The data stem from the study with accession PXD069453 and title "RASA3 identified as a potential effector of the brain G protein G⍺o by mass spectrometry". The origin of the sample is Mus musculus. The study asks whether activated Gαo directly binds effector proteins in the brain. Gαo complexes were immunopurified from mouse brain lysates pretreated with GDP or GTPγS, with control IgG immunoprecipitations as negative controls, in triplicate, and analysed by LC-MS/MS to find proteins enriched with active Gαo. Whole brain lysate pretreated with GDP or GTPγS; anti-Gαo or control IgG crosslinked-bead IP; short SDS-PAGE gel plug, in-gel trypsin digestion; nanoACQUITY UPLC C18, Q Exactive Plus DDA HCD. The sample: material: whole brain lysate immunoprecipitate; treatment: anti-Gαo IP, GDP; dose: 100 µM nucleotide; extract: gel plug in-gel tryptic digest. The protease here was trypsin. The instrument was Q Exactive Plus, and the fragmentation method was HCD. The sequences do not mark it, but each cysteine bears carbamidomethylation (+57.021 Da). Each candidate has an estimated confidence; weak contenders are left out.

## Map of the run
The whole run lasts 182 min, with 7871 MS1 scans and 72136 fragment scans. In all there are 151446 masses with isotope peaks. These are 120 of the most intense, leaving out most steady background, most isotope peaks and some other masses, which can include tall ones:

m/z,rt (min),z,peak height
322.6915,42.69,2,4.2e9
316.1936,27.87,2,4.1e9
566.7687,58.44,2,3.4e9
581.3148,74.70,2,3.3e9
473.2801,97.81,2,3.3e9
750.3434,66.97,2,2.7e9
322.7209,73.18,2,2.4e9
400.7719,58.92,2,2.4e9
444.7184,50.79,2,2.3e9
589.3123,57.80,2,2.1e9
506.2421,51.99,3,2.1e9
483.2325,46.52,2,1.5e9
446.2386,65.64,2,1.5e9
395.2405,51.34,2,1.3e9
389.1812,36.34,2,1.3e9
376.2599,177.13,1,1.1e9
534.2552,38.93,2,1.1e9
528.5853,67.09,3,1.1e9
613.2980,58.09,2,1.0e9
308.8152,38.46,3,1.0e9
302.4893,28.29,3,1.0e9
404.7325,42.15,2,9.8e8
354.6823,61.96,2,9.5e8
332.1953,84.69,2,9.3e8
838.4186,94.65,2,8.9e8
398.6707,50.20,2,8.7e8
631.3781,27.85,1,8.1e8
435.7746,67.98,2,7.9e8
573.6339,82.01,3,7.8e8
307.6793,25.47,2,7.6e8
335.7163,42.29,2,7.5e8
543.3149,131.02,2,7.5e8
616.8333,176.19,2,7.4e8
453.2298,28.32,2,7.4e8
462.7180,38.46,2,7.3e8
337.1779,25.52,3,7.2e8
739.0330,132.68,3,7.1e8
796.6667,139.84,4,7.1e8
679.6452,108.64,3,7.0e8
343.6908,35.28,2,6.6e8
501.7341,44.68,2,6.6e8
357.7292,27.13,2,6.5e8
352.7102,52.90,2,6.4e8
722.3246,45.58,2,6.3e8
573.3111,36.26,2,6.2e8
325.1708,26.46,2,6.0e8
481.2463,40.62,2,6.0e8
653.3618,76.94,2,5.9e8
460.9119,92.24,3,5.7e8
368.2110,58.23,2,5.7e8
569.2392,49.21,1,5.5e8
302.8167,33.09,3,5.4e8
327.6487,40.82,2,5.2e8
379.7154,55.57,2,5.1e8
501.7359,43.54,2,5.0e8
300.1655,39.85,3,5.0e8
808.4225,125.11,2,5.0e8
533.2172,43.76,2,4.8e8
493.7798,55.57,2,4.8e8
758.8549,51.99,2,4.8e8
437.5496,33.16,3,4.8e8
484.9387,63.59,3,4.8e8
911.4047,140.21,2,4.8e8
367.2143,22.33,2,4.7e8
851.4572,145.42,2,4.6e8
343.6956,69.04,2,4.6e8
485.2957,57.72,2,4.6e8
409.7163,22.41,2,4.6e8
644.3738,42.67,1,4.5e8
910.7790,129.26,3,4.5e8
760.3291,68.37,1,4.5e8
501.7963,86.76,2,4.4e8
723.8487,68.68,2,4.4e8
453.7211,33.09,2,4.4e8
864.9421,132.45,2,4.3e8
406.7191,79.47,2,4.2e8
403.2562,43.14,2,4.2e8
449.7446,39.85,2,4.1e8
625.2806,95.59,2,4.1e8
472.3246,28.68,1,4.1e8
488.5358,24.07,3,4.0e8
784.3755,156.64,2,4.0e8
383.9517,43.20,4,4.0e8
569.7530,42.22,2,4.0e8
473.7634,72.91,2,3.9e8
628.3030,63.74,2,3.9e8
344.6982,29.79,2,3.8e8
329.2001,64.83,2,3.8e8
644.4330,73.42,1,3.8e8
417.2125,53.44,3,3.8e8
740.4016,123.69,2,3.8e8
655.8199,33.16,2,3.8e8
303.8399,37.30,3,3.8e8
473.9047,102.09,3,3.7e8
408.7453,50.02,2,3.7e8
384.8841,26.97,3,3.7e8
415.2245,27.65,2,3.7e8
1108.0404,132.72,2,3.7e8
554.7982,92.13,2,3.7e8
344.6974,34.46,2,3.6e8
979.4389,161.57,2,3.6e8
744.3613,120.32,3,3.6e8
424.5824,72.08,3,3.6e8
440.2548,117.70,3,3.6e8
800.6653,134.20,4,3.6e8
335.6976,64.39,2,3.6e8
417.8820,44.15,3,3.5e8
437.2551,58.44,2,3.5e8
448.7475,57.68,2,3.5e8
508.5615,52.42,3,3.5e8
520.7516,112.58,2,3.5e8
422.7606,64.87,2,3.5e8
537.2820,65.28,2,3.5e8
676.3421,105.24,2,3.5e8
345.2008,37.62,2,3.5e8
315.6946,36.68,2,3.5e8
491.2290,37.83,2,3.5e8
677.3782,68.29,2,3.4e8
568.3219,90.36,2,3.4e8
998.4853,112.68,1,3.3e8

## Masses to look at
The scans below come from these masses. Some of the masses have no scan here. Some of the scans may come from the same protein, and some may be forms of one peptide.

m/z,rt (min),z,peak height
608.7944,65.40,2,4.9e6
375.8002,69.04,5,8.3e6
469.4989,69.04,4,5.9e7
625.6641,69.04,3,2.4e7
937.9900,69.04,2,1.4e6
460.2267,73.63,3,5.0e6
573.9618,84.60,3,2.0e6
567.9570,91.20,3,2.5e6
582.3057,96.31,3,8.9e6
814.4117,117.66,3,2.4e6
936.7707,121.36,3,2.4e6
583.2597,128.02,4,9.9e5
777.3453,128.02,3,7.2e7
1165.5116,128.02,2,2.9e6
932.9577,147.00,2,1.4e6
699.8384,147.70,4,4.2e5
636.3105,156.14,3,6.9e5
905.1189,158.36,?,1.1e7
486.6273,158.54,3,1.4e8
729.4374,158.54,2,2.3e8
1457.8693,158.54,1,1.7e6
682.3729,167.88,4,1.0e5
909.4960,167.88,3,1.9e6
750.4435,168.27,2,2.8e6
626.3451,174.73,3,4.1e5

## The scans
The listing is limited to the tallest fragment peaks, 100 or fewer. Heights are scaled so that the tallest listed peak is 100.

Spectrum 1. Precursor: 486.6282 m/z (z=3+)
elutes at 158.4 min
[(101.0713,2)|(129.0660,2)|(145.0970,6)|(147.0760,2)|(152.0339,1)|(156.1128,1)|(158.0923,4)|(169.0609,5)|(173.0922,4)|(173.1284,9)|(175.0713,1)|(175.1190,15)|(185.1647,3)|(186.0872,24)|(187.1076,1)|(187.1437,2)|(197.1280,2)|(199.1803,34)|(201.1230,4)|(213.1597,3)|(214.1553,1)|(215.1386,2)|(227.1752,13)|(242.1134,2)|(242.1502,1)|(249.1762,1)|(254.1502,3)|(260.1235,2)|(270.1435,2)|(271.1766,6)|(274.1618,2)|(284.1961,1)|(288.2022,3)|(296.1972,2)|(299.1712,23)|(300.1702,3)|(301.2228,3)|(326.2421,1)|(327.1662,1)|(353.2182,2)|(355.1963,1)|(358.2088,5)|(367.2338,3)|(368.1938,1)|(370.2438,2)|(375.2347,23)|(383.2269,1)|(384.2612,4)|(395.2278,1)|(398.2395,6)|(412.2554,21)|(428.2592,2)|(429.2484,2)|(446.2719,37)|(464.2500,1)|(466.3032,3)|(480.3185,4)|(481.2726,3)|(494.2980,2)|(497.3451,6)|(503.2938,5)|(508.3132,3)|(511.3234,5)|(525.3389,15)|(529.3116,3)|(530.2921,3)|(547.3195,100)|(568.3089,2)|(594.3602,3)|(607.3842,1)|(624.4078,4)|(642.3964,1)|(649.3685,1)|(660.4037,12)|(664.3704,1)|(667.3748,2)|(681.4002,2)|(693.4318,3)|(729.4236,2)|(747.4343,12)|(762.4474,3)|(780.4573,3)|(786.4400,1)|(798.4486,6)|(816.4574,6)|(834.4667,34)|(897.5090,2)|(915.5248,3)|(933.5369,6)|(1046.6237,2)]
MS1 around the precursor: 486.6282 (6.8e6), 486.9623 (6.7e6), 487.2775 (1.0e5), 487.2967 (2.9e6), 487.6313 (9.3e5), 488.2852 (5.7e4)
Matched peaks: 175.1190 -> y1 | 288.2022 -> y2 | 375.2347 -> y3 | 446.2719 -> y4 | 547.3195 -> y5 | 274.1618 -> y5^2 | 660.4037 -> y6 | 747.4343 -> y7 | 834.4667 -> y8 | 933.5369 -> y9 | 1046.6237 -> y10 | 227.1752 -> b2 | 284.1961 -> b3 | 412.2554 -> b4 | 525.3389 -> b5 | 624.4078 -> b6 | 158.0923 -> y1-NH3 | 271.1766 -> y2-NH3 | 358.2088 -> y3-NH3 | 428.2592 -> y4-H2O | 429.2484 -> y4-NH3 | 529.3116 -> y5-H2O | 530.2921 -> y5-NH3 | 642.3964 -> y6-H2O | 729.4236 -> y7-H2O | 816.4574 -> y8-H2O | 915.5248 -> y9-H2O | 395.2278 -> b4-NH3 | 508.3132 -> b5-NH3 | 607.3842 -> b6-NH3 | 693.4318 -> b7-H2O | 780.4573 -> b8-H2O | 199.1803 -> a2 | 384.2612 -> a4 | 497.3451 -> a5 | 145.0970 -> int. TA-CO | 147.0760 -> int. SS-CO | 173.0922 -> int. TA | 173.1284 -> int. SI-CO | 175.0713 -> int. SS | 185.1647 -> int. IV-CO | 186.0872 -> int. GQ | 187.1076 -> int. VS | 187.1437 -> int. IT-CO | 197.1280 -> int. IT-H2O | 201.1230 -> int. SI | 213.1597 -> int. IV | 214.1553 -> int. QI-CO | 215.1386 -> int. IT | 242.1134 -> int. TAS-H2O | 242.1502 -> int. QI | 260.1235 -> int. TAS | 299.1712 -> int. IGQ | 398.2395 -> int. GQIV | 101.0713 -> immonium Q
Rank 1: LIGQIVSSITASLR
Chance of being right: 99%

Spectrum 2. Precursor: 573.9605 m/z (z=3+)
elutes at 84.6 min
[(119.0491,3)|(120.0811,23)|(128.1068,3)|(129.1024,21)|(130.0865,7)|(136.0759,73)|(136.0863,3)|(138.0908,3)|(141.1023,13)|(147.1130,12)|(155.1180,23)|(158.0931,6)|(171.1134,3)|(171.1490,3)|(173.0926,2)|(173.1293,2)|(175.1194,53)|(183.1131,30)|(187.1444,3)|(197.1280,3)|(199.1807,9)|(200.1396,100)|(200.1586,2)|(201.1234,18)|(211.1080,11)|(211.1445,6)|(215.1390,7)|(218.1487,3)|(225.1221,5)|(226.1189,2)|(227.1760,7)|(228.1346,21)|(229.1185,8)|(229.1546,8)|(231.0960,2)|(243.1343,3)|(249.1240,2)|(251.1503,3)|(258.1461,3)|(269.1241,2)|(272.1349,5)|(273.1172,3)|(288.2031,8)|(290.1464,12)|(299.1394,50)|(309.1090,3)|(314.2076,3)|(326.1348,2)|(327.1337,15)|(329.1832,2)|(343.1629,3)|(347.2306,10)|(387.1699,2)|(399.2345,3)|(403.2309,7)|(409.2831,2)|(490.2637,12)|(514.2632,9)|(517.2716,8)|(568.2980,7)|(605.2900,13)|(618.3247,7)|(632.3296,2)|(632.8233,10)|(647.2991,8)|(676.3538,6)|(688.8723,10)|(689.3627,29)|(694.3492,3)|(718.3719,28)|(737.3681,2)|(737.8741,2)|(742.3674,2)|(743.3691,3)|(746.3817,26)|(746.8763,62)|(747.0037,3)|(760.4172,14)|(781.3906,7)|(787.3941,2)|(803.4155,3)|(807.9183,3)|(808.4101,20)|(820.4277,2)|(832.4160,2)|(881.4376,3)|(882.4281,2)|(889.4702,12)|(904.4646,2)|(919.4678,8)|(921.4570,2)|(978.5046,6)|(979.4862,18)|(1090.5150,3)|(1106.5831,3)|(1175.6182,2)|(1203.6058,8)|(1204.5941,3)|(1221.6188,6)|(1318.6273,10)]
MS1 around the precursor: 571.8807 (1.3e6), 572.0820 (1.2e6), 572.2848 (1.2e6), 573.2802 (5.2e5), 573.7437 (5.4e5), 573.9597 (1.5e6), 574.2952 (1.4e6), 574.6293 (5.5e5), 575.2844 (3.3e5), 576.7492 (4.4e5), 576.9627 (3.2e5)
Matched peaks: 175.1194 -> y1 | 290.1464 -> y2 | 403.2309 -> y3 | 517.2716 -> y4 | 618.3247 -> y5 | 781.3906 -> y6 | 882.4281 -> y7 | 979.4862 -> y8 | 568.2980 -> y9^2 | 632.8233 -> y10^2 | 689.3627 -> y11^2 | 746.8763 -> y12^2 | 803.4155 -> y13^2 | 228.1346 -> b2 | 343.1629 -> b3 | 1203.6058 -> b10 | 158.0931 -> y1-NH3 | 272.1349 -> y2-H2O | 273.1172 -> y2-NH3 | 737.8741 -> y12-H2O^2 | 211.1080 -> b2-NH3 | 326.1348 -> b3-NH3 | 820.4277 -> b7-H2O | 200.1396 -> a2 | 201.1234 -> int. LD-CO | 215.1390 -> int. IE-CO | 225.1221 -> int. IE-H2O | 229.1185 -> int. LD | 243.1343 -> int. IE | 329.1832 -> int. TNL | 399.2345 -> int. IER | 514.2632 -> int. DIER | 136.0759 -> immonium Y
Rank 1: NLDIERPTYTNLN(+0.98)R
Chance of being right: 99%

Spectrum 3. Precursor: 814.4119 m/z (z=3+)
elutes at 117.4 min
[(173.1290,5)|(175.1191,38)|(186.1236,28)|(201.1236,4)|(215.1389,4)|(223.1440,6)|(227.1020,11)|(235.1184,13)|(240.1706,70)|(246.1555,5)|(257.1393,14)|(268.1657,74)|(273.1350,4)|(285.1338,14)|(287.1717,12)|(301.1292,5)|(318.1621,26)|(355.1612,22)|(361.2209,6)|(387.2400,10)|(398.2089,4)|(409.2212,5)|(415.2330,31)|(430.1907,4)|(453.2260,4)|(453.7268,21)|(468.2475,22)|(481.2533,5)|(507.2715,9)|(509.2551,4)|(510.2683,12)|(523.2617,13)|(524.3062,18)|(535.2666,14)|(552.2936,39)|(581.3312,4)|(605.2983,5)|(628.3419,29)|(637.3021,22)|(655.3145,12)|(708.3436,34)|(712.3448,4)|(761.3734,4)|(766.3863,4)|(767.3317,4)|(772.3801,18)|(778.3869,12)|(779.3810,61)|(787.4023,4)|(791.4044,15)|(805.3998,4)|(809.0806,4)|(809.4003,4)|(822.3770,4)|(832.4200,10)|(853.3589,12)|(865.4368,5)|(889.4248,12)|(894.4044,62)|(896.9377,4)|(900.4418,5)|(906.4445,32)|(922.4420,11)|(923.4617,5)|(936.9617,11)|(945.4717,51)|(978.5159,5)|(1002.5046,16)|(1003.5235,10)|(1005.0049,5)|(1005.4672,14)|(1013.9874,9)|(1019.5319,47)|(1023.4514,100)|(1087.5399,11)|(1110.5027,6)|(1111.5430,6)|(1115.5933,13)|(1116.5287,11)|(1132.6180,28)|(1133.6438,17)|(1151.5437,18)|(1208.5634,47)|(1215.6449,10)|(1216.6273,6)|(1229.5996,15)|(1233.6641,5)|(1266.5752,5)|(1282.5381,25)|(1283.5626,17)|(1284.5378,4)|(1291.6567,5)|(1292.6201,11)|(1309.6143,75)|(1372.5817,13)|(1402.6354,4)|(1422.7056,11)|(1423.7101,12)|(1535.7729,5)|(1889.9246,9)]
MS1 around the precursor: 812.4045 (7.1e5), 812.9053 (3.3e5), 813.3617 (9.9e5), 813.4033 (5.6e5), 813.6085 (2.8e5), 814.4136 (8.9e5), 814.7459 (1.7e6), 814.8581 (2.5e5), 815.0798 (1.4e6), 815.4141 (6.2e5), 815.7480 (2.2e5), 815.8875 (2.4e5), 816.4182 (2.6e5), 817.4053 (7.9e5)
Matched peaks: 175.1191 -> y1 | 246.1555 -> y2 | 409.2212 -> y3 | 523.2617 -> y4 | 637.3021 -> y5 | 708.3436 -> y6 | 779.3810 -> y7 | 894.4044 -> y8 | 1023.4514 -> y9 | 1151.5437 -> y10 | 1208.5634 -> y11 | 1309.6143 -> y12 | 655.3145 -> y12^2 | 1422.7056 -> y13 | 1535.7729 -> y14 | 832.4200 -> y15^2 | 896.9377 -> y16^2 | 1889.9246 -> y17 | 945.4717 -> y17^2 | 1013.9874 -> y18^2 | 1087.5399 -> y19^2 | 268.1657 -> b2 | 415.2330 -> b3 | 552.2936 -> b4 | 778.3869 -> b6 | 906.4445 -> b7 | 453.7268 -> b7^2 | 1019.5319 -> b8 | 510.2683 -> b8^2 | 1132.6180 -> b9 | 1233.6641 -> b10 | 936.9617 -> y17-NH3^2 | 1005.0049 -> y18-H2O^2 | 398.2089 -> b3-NH3 | 535.2666 -> b4-NH3 | 889.4248 -> b7-NH3 | 1002.5046 -> b8-NH3 | 1115.5933 -> b9-NH3 | 1215.6449 -> b10-H2O | 1216.6273 -> b10-NH3 | 240.1706 -> a2 | 387.2400 -> a3 | 186.1236 -> int. GK | 215.1389 -> int. IT | 227.1020 -> int. PE | 235.1184 -> int. HP | 257.1393 -> int. FH-CO | 285.1338 -> int. FH | 287.1717 -> int. TGK | 355.1612 -> int. PEQ | 430.1907 -> int. GKED | 468.2475 -> int. PEQL | 581.3312 -> int. PEQLI | 1423.7101 -> y13 isotope
Rank 1: (+26.02)-QLFHPEQLITGKEDAANNYAR
Chance of being right: 60%

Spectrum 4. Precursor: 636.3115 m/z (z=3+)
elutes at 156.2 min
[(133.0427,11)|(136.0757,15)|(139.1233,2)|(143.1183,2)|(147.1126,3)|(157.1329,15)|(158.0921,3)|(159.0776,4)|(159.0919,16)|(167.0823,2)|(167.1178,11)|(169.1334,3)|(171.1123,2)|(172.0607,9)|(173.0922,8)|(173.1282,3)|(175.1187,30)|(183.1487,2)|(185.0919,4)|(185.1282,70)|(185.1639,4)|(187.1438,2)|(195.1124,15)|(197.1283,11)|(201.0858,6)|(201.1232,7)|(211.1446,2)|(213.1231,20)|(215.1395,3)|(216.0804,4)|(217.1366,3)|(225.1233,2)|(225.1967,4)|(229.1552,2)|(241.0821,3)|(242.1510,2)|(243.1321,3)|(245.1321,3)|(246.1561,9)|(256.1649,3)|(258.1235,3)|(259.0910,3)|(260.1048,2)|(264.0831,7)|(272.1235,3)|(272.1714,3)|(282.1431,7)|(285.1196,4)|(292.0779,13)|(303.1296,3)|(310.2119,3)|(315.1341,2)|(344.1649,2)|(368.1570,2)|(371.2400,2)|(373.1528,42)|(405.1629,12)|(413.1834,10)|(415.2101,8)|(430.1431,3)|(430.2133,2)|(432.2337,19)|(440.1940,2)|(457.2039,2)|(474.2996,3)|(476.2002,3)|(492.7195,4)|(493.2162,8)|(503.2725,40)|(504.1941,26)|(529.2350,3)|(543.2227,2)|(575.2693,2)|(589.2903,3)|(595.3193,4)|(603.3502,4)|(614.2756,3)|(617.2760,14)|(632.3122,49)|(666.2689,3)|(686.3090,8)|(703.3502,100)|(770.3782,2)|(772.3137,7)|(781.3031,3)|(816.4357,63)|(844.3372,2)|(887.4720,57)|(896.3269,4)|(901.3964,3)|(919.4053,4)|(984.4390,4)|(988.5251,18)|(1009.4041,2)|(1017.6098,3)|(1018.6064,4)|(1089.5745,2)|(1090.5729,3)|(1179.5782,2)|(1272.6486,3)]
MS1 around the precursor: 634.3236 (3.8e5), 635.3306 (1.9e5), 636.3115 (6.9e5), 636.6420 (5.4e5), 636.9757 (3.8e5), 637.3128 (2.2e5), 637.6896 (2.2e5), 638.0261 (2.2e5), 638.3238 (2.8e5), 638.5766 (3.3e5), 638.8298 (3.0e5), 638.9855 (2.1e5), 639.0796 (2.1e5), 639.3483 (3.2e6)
Matched peaks: 175.1187 -> y1 | 246.1561 -> y2 | 432.2337 -> y3 | 503.2725 -> y4 | 632.3122 -> y5 | 703.3502 -> y6 | 816.4357 -> y7 | 887.4720 -> y8 | 988.5251 -> y9 | 1089.5745 -> y10 | 213.1231 -> b2 | 373.1528 -> b3 | 504.1941 -> b4 | 617.2760 -> b5 | 919.4053 -> b8 | 158.0921 -> y1-NH3 | 415.2101 -> y3-NH3 | 195.1124 -> b2-H2O | 901.3964 -> b8-H2O | 185.1282 -> a2 | 476.2002 -> a4 | 173.0922 -> int. TA | 173.1282 -> int. LS-CO | 201.0858 -> int. AE | 201.1232 -> int. LS | 217.1366 -> int. ML-CO | 245.1321 -> int. ML | 256.1649 -> int. AIA | 258.1235 -> int. AW | 260.1048 -> int. VC | 264.0831 -> int. CM-CO | 272.1235 -> int. AEA | 285.1196 -> int. SNT-H2O | 292.0779 -> int. CM | 303.1296 -> int. SNT | 405.1629 -> int. CML | 133.0427 -> immonium C(cam) | 159.0919 -> immonium W | 1090.5729 -> y10 isotope
Rank 1: (+42.01)-AVCMLSNTTAIAEAWAR
Chance of being right: 90%

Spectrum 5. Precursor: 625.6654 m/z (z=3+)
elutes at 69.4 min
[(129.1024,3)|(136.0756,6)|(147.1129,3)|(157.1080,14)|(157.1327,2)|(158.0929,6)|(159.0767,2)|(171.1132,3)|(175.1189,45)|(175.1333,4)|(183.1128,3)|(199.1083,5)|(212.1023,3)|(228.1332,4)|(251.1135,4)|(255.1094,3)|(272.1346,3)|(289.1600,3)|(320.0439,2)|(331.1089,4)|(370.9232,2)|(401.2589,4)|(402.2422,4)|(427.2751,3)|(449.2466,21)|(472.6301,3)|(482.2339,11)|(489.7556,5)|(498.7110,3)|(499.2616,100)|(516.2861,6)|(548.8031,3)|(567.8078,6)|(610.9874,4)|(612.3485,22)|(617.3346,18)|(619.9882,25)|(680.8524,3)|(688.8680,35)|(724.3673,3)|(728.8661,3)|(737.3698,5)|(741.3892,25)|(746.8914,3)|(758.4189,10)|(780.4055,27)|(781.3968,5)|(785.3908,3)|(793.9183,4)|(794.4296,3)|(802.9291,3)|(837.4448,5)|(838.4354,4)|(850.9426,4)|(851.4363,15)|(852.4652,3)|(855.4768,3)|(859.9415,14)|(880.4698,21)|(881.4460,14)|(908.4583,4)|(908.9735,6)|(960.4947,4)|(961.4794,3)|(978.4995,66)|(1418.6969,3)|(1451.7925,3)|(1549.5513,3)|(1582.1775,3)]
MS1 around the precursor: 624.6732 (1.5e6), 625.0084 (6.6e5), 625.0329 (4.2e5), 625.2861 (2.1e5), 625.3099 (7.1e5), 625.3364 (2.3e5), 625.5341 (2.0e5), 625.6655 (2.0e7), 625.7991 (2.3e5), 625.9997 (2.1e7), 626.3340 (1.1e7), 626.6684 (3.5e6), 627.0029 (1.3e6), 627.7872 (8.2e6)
Matched peaks: 175.1189 -> y1 | 289.1600 -> y2 | 402.2422 -> y3 | 516.2861 -> y4 | 617.3346 -> y5 | 780.4055 -> y6 | 881.4460 -> y7 | 978.4995 -> y8 | 489.7556 -> y8^2 | 567.8078 -> y9^2 | 688.8680 -> y11^2 | 802.9291 -> y13^2 | 859.9415 -> y14^2 | 499.2616 -> b4 | 612.3485 -> b5 | 741.3892 -> b6 | 449.2466 -> b7^2 | 737.3698 -> b12^2 | 793.9183 -> b13^2 | 850.9426 -> b14^2 | 157.1080 -> y1-H2O | 158.0929 -> y1-NH3 | 272.1346 -> y2-NH3 | 960.4947 -> y8-H2O | 961.4794 -> y8-NH3 | 851.4363 -> y14-NH3^2 | 482.2339 -> b4-NH3 | 724.3673 -> b6-NH3 | 880.4698 -> b7-NH3 | 728.8661 -> b12-NH3^2 | 785.3908 -> b13-NH3^2 | 619.9882 -> prec-NH3^3 | 171.1132 -> int. PT-CO | 199.1083 -> int. PT | 228.1332 -> int. NL | 136.0756 -> immonium Y
Rank 1: RNLDIERPTYTNLNR
Chance of being right: 99%

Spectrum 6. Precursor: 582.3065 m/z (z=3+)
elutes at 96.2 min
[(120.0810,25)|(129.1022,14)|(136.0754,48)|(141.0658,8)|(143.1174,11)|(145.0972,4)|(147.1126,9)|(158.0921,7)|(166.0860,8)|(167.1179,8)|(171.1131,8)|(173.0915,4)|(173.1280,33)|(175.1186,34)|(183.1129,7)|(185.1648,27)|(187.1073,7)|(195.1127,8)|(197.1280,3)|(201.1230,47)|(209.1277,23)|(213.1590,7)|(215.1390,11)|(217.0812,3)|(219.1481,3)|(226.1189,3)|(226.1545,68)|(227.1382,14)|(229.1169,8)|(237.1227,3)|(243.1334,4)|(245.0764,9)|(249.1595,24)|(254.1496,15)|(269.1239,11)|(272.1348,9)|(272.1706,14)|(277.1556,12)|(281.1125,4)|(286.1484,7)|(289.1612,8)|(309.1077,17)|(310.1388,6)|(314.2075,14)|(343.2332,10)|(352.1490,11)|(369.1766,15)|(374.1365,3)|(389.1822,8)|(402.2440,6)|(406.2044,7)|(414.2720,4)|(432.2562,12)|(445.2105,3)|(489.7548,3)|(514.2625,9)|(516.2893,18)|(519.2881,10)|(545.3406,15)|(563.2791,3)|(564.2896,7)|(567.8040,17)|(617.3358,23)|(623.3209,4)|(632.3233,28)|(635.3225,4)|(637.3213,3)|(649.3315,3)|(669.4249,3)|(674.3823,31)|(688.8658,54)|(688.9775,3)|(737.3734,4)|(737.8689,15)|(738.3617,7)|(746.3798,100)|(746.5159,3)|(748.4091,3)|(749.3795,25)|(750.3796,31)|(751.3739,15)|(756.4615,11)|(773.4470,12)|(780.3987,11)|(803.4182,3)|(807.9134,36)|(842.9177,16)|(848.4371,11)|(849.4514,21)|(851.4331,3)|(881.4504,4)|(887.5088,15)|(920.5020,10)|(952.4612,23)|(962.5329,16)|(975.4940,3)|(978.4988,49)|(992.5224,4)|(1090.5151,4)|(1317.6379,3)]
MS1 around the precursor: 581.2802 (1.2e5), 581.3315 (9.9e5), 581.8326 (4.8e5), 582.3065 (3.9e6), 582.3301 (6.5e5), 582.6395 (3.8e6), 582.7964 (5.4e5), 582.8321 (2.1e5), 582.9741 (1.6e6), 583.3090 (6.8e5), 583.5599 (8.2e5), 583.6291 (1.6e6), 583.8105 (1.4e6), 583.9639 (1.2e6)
Compared with scan 5, this peptide measures about 130.08 Da lighter. Shared peaks include scan 5's y4, y5, y6, y7, y8, y8^2, y9^2 and y11^2. Shifted by that mass: scan 5's b4 to 369.1766 (b3 here).
Matched peaks: 175.1186 -> y1 | 289.1612 -> y2 | 402.2440 -> y3 | 516.2893 -> y4 | 617.3358 -> y5 | 780.3987 -> y6 | 881.4504 -> y7 | 978.4988 -> y8 | 489.7548 -> y8^2 | 567.8040 -> y9^2 | 632.3233 -> y10^2 | 688.8658 -> y11^2 | 746.3798 -> y12^2 | 141.0658 -> b1 | 254.1496 -> b2 | 369.1766 -> b3 | 158.0921 -> y1-NH3 | 272.1348 -> y2-NH3 | 623.3209 -> y10-H2O^2 | 737.3734 -> y12-H2O^2 | 737.8689 -> y12-NH3^2 | 237.1227 -> b2-NH3 | 352.1490 -> b3-NH3 | 750.3796 -> b6-NH3 | 226.1545 -> a2 | 201.1230 -> int. LD-CO | 215.1390 -> int. IE-CO | 229.1169 -> int. LD | 243.1334 -> int. IE | 286.1484 -> int. ER | 514.2625 -> int. DIER | 136.0754 -> immonium Y
Rank 1: (+26.02)-NLDIERPTYTNLNR
Chance of being right: 80%

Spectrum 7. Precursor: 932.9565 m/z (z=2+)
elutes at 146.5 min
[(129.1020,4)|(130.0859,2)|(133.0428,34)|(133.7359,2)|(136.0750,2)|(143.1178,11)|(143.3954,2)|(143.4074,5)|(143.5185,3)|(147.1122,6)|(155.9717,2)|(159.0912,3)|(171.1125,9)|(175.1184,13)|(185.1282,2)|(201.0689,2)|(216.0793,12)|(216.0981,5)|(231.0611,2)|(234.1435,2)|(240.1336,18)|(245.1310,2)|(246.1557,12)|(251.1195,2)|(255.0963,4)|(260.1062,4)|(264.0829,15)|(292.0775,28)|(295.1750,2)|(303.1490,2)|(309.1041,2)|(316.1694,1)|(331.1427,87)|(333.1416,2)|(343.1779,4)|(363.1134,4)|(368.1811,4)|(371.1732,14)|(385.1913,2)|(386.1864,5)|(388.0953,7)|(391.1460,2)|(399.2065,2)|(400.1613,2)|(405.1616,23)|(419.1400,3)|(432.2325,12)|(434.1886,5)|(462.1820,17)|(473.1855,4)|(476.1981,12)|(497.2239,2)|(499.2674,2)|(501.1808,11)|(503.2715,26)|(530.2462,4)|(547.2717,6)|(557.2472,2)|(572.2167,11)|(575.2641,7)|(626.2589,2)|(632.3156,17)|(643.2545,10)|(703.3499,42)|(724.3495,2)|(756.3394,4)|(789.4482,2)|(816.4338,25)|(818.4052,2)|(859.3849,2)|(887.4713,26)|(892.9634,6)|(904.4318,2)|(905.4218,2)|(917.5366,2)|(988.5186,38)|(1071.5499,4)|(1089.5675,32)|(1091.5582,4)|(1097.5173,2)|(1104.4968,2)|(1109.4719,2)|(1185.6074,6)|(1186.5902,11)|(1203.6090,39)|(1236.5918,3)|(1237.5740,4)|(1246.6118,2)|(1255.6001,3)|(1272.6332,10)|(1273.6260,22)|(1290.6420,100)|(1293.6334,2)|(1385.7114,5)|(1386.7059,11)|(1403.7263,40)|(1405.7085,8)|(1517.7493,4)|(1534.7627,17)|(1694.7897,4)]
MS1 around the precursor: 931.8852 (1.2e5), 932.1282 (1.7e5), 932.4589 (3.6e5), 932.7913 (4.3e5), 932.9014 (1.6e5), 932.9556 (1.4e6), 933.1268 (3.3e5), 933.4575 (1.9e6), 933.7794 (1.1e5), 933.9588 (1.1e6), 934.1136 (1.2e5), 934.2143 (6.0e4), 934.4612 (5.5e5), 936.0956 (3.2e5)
Compared with scan 4, the neutral mass is about 42.01 Da lighter. Shared peaks include that scan's y3, y4, y5, y6, y7, y8, y9 and y10. Moved by the same mass: scan 4's b2 to 171.1125, b3 to 331.1427, b4 to 462.1820, b5 to 575.2641.
Matched peaks: 175.1184 -> y1 | 246.1557 -> y2 | 432.2325 -> y3 | 503.2715 -> y4 | 632.3156 -> y5 | 703.3499 -> y6 | 816.4338 -> y7 | 887.4713 -> y8 | 988.5186 -> y9 | 1089.5675 -> y10 | 1203.6090 -> y11 | 1290.6420 -> y12 | 1403.7263 -> y13 | 1534.7627 -> y14 | 1694.7897 -> y15 | 171.1125 -> b2 | 331.1427 -> b3 | 462.1820 -> b4 | 575.2641 -> b5 | 1071.5499 -> y10-H2O | 1185.6074 -> y11-H2O | 1186.5902 -> y11-NH3 | 1272.6332 -> y12-H2O | 1385.7114 -> y13-H2O | 1386.7059 -> y13-NH3 | 1517.7493 -> y14-NH3 | 859.3849 -> b8-H2O | 143.1178 -> a2 | 303.1490 -> a3 | 434.1886 -> a4 | 547.2717 -> a5 | 185.1282 -> int. AI | 216.0981 -> int. NT | 245.1310 -> int. ML | 260.1062 -> int. VC | 264.0829 -> int. CM-CO | 292.0775 -> int. CM | 391.1460 -> int. VCM | 405.1616 -> int. CML | 133.0428 -> immonium C(cam) | 159.0912 -> immonium W
Rank 1: AVCMLSNTTAIAEAWAR
Chance of being right: 99%

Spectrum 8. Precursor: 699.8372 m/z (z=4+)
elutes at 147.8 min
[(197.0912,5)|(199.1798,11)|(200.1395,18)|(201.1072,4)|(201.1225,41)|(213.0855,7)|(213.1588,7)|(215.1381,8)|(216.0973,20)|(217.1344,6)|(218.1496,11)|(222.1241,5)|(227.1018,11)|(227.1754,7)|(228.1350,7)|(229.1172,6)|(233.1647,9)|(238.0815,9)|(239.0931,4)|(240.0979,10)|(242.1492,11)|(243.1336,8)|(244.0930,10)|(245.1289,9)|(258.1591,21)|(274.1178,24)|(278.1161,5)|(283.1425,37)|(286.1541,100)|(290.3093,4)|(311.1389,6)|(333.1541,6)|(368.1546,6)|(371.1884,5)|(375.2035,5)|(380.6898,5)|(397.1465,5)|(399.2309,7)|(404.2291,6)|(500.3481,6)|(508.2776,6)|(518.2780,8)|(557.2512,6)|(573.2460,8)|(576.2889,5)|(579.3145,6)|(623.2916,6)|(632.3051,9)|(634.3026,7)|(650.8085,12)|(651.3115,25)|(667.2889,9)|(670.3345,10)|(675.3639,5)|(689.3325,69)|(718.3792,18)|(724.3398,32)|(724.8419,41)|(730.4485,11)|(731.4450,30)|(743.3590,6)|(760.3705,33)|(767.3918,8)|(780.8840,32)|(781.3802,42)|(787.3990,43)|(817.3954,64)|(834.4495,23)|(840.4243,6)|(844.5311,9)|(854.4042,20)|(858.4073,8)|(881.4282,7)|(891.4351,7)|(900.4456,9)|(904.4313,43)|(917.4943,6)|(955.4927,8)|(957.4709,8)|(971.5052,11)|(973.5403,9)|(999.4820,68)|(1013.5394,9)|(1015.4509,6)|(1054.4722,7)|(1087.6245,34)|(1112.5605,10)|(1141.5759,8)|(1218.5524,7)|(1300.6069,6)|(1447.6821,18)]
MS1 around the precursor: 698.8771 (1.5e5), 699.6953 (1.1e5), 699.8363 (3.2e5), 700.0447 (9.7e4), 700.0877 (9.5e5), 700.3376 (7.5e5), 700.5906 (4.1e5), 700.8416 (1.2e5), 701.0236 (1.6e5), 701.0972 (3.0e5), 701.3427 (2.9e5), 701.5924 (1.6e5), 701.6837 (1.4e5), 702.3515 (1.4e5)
Matched peaks: 218.1496 -> y2 | 404.2291 -> y3 | 518.2780 -> y4 | 632.3051 -> y5 | 689.3325 -> y6 | 760.3705 -> y7 | 380.6898 -> y7^2 | 904.4313 -> y9 | 216.0973 -> b3 | 557.2512 -> b6 | 670.3345 -> b7 | 817.3954 -> b8 | 1300.6069 -> b12 | 650.8085 -> b12^2 | 1447.6821 -> b13 | 724.3398 -> b13^2 | 780.8840 -> b14^2 | 854.4042 -> b15^2 | 200.1395 -> y2-H2O | 201.1225 -> y2-NH3 | 743.3590 -> y7-NH3 | 1015.4509 -> y10-NH3 | 1218.5524 -> y12-H2O | 955.4927 -> b9-H2O | 333.1541 -> int. FGQ | 724.8419 -> b13^2 isotope | 781.3802 -> b14^2 isotope
Rank 1: SGAFGHLFRPDN(+0.98)FIFGQSGAGNNWAK
Chance of being right: 95%

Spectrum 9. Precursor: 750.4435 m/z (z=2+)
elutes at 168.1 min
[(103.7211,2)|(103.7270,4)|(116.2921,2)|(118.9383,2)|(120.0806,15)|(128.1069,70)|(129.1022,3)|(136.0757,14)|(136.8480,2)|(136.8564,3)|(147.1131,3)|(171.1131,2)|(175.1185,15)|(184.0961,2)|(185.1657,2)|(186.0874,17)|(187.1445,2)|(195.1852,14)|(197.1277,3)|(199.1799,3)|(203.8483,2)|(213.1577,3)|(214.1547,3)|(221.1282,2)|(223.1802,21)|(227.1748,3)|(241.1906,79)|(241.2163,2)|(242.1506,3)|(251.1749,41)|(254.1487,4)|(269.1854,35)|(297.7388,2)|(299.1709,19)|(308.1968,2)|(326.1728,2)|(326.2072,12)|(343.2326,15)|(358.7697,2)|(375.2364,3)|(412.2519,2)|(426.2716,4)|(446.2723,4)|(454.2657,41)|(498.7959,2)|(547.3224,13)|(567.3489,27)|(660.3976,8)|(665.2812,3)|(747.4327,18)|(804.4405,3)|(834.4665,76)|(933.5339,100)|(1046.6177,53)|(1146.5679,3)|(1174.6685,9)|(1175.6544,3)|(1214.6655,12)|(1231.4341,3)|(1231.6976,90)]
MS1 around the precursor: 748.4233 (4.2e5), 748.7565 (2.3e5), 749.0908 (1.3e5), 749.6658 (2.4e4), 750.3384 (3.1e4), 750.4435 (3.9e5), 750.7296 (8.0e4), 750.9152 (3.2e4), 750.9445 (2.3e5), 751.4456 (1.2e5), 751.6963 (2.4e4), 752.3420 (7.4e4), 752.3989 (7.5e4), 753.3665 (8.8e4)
Against scan 1, this peptide measures about 42.01 Da heavier. Recurring here: that scan's y3, y4, y5, y6, y7, y8, y9 and y10. Moved by the same mass: that scan's b2 to 269.1854, b3 to 326.2072, b4 to 454.2657, b5 to 567.3489.
Matched peaks: 175.1185 -> y1 | 375.2364 -> y3 | 446.2723 -> y4 | 547.3224 -> y5 | 660.3976 -> y6 | 747.4327 -> y7 | 834.4665 -> y8 | 933.5339 -> y9 | 1046.6177 -> y10 | 1174.6685 -> y11 | 1231.6976 -> y12 | 269.1854 -> b2 | 326.2072 -> b3 | 454.2657 -> b4 | 567.3489 -> b5 | 1214.6655 -> y12-NH3 | 251.1749 -> b2-H2O | 308.1968 -> b3-H2O | 128.1069 -> a1 | 241.1906 -> a2 | 426.2716 -> a4 | 171.1131 -> int. IG | 185.1657 -> int. IV-CO | 186.0874 -> int. GQ | 213.1577 -> int. IV | 214.1547 -> int. QI-CO | 242.1506 -> int. QI | 299.1709 -> int. IGQ | 412.2519 -> int. IGQI
Rank 1: (+42.01)-LIGQIVSSITASLR
Chance of being right: 75%

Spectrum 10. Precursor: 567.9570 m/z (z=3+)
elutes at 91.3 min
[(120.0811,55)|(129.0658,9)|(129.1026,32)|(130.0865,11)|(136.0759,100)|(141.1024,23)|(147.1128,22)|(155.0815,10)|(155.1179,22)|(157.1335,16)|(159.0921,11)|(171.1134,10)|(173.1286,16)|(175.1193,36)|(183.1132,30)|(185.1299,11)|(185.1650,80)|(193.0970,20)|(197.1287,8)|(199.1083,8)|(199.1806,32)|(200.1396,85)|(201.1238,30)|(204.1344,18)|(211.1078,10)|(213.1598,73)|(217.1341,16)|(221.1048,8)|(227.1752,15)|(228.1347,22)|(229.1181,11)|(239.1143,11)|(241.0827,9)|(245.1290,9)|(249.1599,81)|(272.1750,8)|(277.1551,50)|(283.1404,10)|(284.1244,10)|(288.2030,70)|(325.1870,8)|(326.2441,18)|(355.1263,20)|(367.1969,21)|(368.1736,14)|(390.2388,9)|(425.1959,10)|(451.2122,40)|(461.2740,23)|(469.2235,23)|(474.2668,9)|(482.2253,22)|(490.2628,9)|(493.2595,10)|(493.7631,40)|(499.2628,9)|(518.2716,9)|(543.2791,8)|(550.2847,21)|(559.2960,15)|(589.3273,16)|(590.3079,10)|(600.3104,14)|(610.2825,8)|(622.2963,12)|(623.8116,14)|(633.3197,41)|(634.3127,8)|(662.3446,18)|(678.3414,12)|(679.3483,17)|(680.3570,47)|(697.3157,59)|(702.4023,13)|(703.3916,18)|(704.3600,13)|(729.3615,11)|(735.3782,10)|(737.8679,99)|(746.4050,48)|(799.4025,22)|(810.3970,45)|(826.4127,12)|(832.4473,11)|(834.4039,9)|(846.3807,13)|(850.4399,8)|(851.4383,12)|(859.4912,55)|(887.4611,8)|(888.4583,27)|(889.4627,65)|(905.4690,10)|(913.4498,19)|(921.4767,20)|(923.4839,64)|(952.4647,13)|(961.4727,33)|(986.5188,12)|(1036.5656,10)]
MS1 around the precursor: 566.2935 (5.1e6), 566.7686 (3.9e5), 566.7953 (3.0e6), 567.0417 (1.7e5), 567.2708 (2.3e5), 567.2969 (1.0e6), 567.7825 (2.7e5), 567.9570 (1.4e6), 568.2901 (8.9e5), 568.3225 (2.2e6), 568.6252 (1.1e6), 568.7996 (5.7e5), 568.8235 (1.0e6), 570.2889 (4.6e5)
Matched peaks: 175.1193 -> y1 | 499.2628 -> y4 | 600.3104 -> y5 | 961.4727 -> y8 | 559.2960 -> y9^2 | 623.8116 -> y10^2 | 680.3570 -> y11^2 | 737.8679 -> y12^2 | 228.1347 -> b2 | 550.2847 -> y9-H2O^2 | 729.3615 -> y12-NH3^2 | 211.1078 -> b2-NH3 | 921.4767 -> b8-H2O | 200.1396 -> a2 | 518.2716 -> int. RPTY | 136.0759 -> immonium Y
Rank 1: NLDIERPTYTN(-17.03)LNR
Chance of being right: 35%
Competing matches: NLDIERPTYTNLN(-17.03)R, 35%

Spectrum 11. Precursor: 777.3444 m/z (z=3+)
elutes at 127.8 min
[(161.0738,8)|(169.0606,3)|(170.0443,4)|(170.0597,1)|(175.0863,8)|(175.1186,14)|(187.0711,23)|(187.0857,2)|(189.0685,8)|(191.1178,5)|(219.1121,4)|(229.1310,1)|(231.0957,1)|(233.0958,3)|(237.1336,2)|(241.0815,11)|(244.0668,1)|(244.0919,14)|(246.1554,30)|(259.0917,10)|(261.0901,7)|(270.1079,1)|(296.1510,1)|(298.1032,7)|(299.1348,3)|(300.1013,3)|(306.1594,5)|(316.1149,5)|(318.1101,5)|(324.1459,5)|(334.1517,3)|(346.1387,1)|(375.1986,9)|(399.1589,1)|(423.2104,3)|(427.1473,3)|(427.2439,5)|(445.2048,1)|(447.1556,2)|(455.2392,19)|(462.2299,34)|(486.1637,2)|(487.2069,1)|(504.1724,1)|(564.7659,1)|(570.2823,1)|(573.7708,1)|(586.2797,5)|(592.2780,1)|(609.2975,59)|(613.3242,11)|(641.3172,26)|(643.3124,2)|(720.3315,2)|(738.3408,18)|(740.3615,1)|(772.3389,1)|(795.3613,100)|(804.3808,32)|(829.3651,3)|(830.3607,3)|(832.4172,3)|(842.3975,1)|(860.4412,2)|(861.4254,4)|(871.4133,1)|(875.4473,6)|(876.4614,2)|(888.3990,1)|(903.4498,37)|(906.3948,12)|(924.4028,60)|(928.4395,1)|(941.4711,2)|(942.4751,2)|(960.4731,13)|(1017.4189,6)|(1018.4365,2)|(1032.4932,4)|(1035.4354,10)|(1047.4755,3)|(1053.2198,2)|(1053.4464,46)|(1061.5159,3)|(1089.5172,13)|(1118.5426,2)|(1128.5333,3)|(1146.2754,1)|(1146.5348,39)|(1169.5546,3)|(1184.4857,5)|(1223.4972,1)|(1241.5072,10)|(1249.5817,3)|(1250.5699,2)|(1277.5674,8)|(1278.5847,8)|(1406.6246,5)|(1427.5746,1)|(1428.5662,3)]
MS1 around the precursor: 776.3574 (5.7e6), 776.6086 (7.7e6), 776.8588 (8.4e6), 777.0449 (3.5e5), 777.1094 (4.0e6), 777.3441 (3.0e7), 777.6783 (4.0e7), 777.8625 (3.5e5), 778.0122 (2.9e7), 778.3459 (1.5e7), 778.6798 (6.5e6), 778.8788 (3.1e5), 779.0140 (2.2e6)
Matched peaks: 175.1186 -> y1 | 246.1554 -> y2 | 375.1986 -> y3 | 462.2299 -> y4 | 609.2975 -> y5 | 738.3408 -> y6 | 795.3613 -> y7 | 924.4028 -> y8 | 1053.4464 -> y9 | 1184.4857 -> y10 | 1241.5072 -> y11 | 1427.5746 -> y13 | 219.1121 -> b2 | 455.2392 -> b4 | 641.3172 -> b5 | 804.3808 -> b6 | 903.4498 -> b7 | 960.4731 -> b8 | 1089.5172 -> b9 | 1146.5348 -> b10 | 573.7708 -> b10^2 | 1277.5674 -> b11 | 1406.6246 -> b12 | 229.1310 -> y2-NH3 | 445.2048 -> y4-NH3 | 296.1510 -> y5-H2O^2 | 720.3315 -> y6-H2O | 906.3948 -> y8-H2O | 1035.4354 -> y9-H2O | 1223.4972 -> y11-H2O | 1128.5333 -> b10-H2O | 564.7659 -> b10-H2O^2 | 191.1178 -> a2 | 427.2439 -> a4 | 613.3242 -> a5 | 1061.5159 -> a9 | 1118.5426 -> a10 | 1249.5817 -> a11 | 161.0738 -> int. GM-CO | 169.0606 -> int. GE-H2O | 187.0711 -> int. GE | 189.0685 -> int. GM | 231.0957 -> int. EE-CO | 233.0958 -> int. ME-CO | 237.1336 -> int. VH | 241.0815 -> int. EE-H2O | 244.0919 -> int. GEG | 259.0917 -> int. EE | 261.0901 -> int. ME | 298.1032 -> int. EEG-H2O | 300.1013 -> int. EGM-H2O | 316.1149 -> int. EEG | 318.1101 -> int. EGM | 324.1459 -> int. HW | 423.2104 -> int. VHW | 447.1556 -> int. EGME | 487.2069 -> int. HWY | 570.2823 -> int. FVHW | 586.2797 -> int. VHWY
Rank 1: AFVHWYVGEGMEEGEFSEAR
Chance of being right: 99%

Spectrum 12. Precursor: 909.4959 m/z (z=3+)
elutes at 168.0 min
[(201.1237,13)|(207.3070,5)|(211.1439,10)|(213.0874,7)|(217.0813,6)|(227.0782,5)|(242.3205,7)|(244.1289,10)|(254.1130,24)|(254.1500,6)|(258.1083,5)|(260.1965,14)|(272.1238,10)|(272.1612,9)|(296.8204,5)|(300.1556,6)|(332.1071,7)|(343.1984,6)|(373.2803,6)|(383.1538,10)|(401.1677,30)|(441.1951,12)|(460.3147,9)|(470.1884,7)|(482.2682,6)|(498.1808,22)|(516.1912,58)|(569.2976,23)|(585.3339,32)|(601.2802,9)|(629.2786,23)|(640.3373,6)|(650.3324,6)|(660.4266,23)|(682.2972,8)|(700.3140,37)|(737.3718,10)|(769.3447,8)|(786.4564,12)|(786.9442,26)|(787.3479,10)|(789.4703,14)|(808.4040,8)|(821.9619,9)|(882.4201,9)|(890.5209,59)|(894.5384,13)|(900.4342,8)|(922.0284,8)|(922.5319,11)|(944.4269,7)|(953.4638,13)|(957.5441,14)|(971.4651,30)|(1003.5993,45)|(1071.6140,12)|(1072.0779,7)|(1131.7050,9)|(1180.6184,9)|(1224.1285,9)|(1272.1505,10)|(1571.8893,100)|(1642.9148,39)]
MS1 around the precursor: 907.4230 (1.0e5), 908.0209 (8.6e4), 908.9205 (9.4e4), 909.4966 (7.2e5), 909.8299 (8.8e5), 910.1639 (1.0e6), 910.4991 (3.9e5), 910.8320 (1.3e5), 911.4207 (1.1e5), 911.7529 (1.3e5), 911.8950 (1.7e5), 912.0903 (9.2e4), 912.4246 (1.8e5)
Matched peaks: 260.1965 -> y2 | 373.2803 -> y3 | 460.3147 -> y4 | 660.4266 -> y6 | 789.4703 -> y7 | 890.5209 -> y8 | 1003.5993 -> y9 | 1131.7050 -> y10 | 1571.8893 -> y14 | 786.4564 -> y14^2 | 1642.9148 -> y15 | 821.9619 -> y15^2 | 922.0284 -> y17^2 | 957.5441 -> y18^2 | 1071.6140 -> y20^2 | 700.3140 -> b7 | 971.4651 -> b10 | 682.2972 -> b7-H2O | 953.4638 -> b10-H2O | 201.1237 -> int. SL | 211.1439 -> int. LP | 213.0874 -> int. PD | 217.0813 -> int. SE | 244.1289 -> int. DK | 254.1130 -> int. PSS-H2O | 254.1500 -> int. LAS-H2O | 272.1238 -> int. PSS | 272.1612 -> int. LAS | 300.1556 -> int. DLA | 332.1071 -> int. SED | 343.1984 -> int. ASLA | 401.1677 -> int. PSSE | 441.1951 -> int. PDLD | 516.1912 -> int. PSSED | 629.2786 -> int. PSSEDL | 922.5319 -> y17^2 isotope
Rank 1: ALPSSEDLASLAPDLDKITESLSLLK
Chance of being right: 98%

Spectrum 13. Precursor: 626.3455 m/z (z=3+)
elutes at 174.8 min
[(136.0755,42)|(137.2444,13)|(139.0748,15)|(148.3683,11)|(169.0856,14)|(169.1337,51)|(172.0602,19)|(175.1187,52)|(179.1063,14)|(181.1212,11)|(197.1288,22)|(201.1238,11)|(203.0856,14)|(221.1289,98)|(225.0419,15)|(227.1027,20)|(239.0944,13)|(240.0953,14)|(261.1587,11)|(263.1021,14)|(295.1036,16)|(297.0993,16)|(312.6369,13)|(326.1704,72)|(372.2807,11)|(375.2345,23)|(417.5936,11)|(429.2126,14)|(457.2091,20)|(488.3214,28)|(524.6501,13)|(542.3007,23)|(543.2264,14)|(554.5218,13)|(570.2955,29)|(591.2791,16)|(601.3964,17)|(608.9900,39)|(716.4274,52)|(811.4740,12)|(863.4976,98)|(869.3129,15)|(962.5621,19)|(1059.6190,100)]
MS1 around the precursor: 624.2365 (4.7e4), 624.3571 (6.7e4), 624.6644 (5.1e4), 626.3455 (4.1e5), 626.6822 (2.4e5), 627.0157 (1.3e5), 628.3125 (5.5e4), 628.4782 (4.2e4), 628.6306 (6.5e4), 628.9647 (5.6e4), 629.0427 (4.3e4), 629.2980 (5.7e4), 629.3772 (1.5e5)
Matched peaks: 175.1187 -> y1 | 375.2345 -> y3 | 488.3214 -> y4 | 601.3964 -> y5 | 716.4274 -> y6 | 863.4976 -> y7 | 962.5621 -> y8 | 1059.6190 -> y9 | 457.2091 -> b4-H2O | 221.1289 -> a2 | 169.1337 -> int. PV-CO | 197.1288 -> int. PV | 201.1238 -> int. LS | 227.1027 -> int. PE | 263.1021 -> int. FD | 326.1704 -> int. PEV | 570.2955 -> int. PEVMI
Rank 1: TFPEVMIPVFDILLSR
Chance of being right: 99%

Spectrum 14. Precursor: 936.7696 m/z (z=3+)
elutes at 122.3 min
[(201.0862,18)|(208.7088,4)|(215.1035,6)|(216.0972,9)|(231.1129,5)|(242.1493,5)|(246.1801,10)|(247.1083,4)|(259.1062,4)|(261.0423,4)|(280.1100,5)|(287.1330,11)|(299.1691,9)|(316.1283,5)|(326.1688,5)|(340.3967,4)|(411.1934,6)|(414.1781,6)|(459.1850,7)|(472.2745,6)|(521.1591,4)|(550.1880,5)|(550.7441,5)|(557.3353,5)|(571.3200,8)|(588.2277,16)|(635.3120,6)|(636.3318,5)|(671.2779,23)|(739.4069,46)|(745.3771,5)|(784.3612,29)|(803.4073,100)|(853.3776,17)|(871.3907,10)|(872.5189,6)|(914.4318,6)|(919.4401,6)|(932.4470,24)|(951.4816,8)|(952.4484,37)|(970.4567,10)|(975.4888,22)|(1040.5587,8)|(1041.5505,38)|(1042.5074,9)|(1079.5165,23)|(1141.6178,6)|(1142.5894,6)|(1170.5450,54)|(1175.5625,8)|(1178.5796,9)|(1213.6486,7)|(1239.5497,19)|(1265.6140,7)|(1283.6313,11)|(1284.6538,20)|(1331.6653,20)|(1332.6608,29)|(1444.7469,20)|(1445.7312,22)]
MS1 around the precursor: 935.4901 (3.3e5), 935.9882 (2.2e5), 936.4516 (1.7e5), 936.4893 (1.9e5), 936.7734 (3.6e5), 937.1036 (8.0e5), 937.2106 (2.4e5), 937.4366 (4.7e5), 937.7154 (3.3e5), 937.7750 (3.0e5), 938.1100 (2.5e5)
Matched peaks: 246.1801 -> y2 | 635.3120 -> y5 | 803.4073 -> y7 | 932.4470 -> y8 | 1079.5165 -> y9 | 1239.5497 -> y10 | 414.1781 -> b3 | 671.2779 -> b5 | 784.3612 -> b6 | 871.3907 -> b7 | 970.4567 -> b8 | 1170.5450 -> b10 | 1283.6313 -> b11 | 571.3200 -> y5-CH4SO | 739.4069 -> y7-CH4SO | 914.4318 -> y8-H2O | 259.1062 -> b2-H2O | 853.3776 -> b7-H2O | 952.4484 -> b8-H2O | 1265.6140 -> b11-H2O | 201.0862 -> int. AE | 216.0972 -> int. TN | 242.1493 -> int. QL | 247.1083 -> int. M(+15.99)V | 287.1330 -> int. TNA
Rank 1: (+42.01)-AYHEQLSVAEITNACFEPANQM(+15.99)VK
Chance of being right: 80%

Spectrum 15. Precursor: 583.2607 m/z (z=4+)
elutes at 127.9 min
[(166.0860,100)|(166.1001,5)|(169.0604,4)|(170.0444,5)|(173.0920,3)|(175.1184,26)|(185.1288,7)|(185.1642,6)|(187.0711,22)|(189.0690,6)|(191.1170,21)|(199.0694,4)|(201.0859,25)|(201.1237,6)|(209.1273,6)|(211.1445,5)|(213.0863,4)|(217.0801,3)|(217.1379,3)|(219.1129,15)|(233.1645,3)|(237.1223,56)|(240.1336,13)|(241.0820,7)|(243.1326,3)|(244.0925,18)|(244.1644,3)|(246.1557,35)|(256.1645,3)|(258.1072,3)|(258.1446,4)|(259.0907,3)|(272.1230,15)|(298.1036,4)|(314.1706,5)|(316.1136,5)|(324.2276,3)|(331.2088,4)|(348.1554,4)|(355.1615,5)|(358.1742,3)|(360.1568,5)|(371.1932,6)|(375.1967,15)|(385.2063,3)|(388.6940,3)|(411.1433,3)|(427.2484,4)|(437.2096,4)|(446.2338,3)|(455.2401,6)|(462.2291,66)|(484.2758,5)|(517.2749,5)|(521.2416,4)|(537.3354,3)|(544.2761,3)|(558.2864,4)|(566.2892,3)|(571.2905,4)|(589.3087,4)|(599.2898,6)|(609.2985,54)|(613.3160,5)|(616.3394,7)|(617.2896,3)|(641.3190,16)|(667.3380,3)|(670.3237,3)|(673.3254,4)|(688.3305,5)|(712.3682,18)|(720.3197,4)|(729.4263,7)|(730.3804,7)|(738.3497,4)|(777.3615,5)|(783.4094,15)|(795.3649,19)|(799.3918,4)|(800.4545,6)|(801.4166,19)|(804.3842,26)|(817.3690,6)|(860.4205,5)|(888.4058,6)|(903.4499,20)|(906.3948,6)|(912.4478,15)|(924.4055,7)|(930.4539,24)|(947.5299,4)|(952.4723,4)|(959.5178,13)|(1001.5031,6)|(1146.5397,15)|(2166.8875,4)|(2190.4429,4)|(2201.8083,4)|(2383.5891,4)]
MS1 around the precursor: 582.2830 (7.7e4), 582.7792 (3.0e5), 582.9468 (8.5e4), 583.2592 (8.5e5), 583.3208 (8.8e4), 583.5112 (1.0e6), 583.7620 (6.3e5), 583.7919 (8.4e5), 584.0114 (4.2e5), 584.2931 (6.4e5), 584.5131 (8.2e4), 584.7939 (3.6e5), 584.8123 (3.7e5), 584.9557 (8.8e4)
The same neutral mass as scan 11, at another charge and at about the same time. The peaks in common include that scan's y1, y2, y3, y4, y5, y6, y7 and y8.
Matched peaks: 175.1184 -> y1 | 246.1557 -> y2 | 375.1967 -> y3 | 462.2291 -> y4 | 609.2985 -> y5 | 738.3497 -> y6 | 795.3649 -> y7 | 924.4055 -> y8 | 219.1129 -> b2 | 455.2401 -> b4 | 641.3190 -> b5 | 804.3842 -> b6 | 903.4499 -> b7 | 1146.5397 -> b10 | 358.1742 -> y3-NH3 | 777.3615 -> y7-H2O | 906.3948 -> y8-H2O | 191.1170 -> a2 | 427.2484 -> a4 | 244.0925 -> int. GEG | 298.1036 -> int. EEG-H2O | 316.1136 -> int. EEG
Rank 1: AFVHWYVGEGMEEGEFSEAR
Chance of being right: 99%

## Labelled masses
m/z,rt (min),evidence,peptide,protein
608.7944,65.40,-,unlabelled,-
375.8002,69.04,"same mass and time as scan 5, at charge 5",RNLDIERPTYTNLNR,Tuba1a (or a close relative)
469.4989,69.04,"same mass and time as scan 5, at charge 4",RNLDIERPTYTNLNR,Tuba1a (or a close relative)
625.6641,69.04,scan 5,RNLDIERPTYTNLNR,Tuba1a (or a close relative)
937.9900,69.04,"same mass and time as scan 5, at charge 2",RNLDIERPTYTNLNR,Tuba1a (or a close relative)
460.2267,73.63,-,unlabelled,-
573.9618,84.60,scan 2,NLDIERPTYTNLN(+0.98)R,Tuba1a (or a close relative)
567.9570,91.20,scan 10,NLDIERPTYTN(-17.03)LNR (only a guess),"Tuba1a (or a close relative), if the peptide is right"
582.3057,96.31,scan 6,(+26.02)-NLDIERPTYTNLNR (uncertain),"Tuba1a (or a close relative), if the peptide is right"
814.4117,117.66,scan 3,(+26.02)-QLFHPEQLITGKEDAANNYAR (uncertain),"Tuba1a (or a close relative), if the peptide is right"
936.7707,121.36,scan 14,(+42.01)-AYHEQLSVAEITNACFEPANQM(+15.99)VK (uncertain),"Tuba1a (or a close relative), if the peptide is right"
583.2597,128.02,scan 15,AFVHWYVGEGMEEGEFSEAR,Tuba1a (or a close relative)
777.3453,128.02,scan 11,AFVHWYVGEGMEEGEFSEAR,Tuba1a (or a close relative)
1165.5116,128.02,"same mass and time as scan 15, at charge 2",AFVHWYVGEGMEEGEFSEAR,Tuba1a (or a close relative)
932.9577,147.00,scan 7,AVCMLSNTTAIAEAWAR,Tuba1a (or a close relative)
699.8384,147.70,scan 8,SGAFGHLFRPDN(+0.98)FIFGQSGAGNNWAK,Tubb3
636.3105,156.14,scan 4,(+42.01)-AVCMLSNTTAIAEAWAR,Tuba1a (or a close relative)
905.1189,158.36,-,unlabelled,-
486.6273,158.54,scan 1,LIGQIVSSITASLR,Tuba1a (or a close relative)
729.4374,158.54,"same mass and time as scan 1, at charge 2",LIGQIVSSITASLR,Tuba1a (or a close relative)
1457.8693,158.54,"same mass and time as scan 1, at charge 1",LIGQIVSSITASLR,Tuba1a (or a close relative)
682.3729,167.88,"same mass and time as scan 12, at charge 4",ALPSSEDLASLAPDLDKITESLSLLK,Opa1
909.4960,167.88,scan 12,ALPSSEDLASLAPDLDKITESLSLLK,Opa1
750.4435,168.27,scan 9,(+42.01)-LIGQIVSSITASLR (uncertain),"Tuba1a (or a close relative), if the peptide is right"
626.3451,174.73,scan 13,TFPEVMIPVFDILLSR,Ube4a

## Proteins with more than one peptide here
- Scans 1, 2, 4, 5, 7, 11 and 15: 5 peptides of Tubulin alpha-1A chain (Tuba1a, P68369). These scans cover residues 215-243, 374-390 and 403-422 of its 451 residues. Each could also come from a close relative. Scans 3, 6, 9, 10 and 14 may belong here too.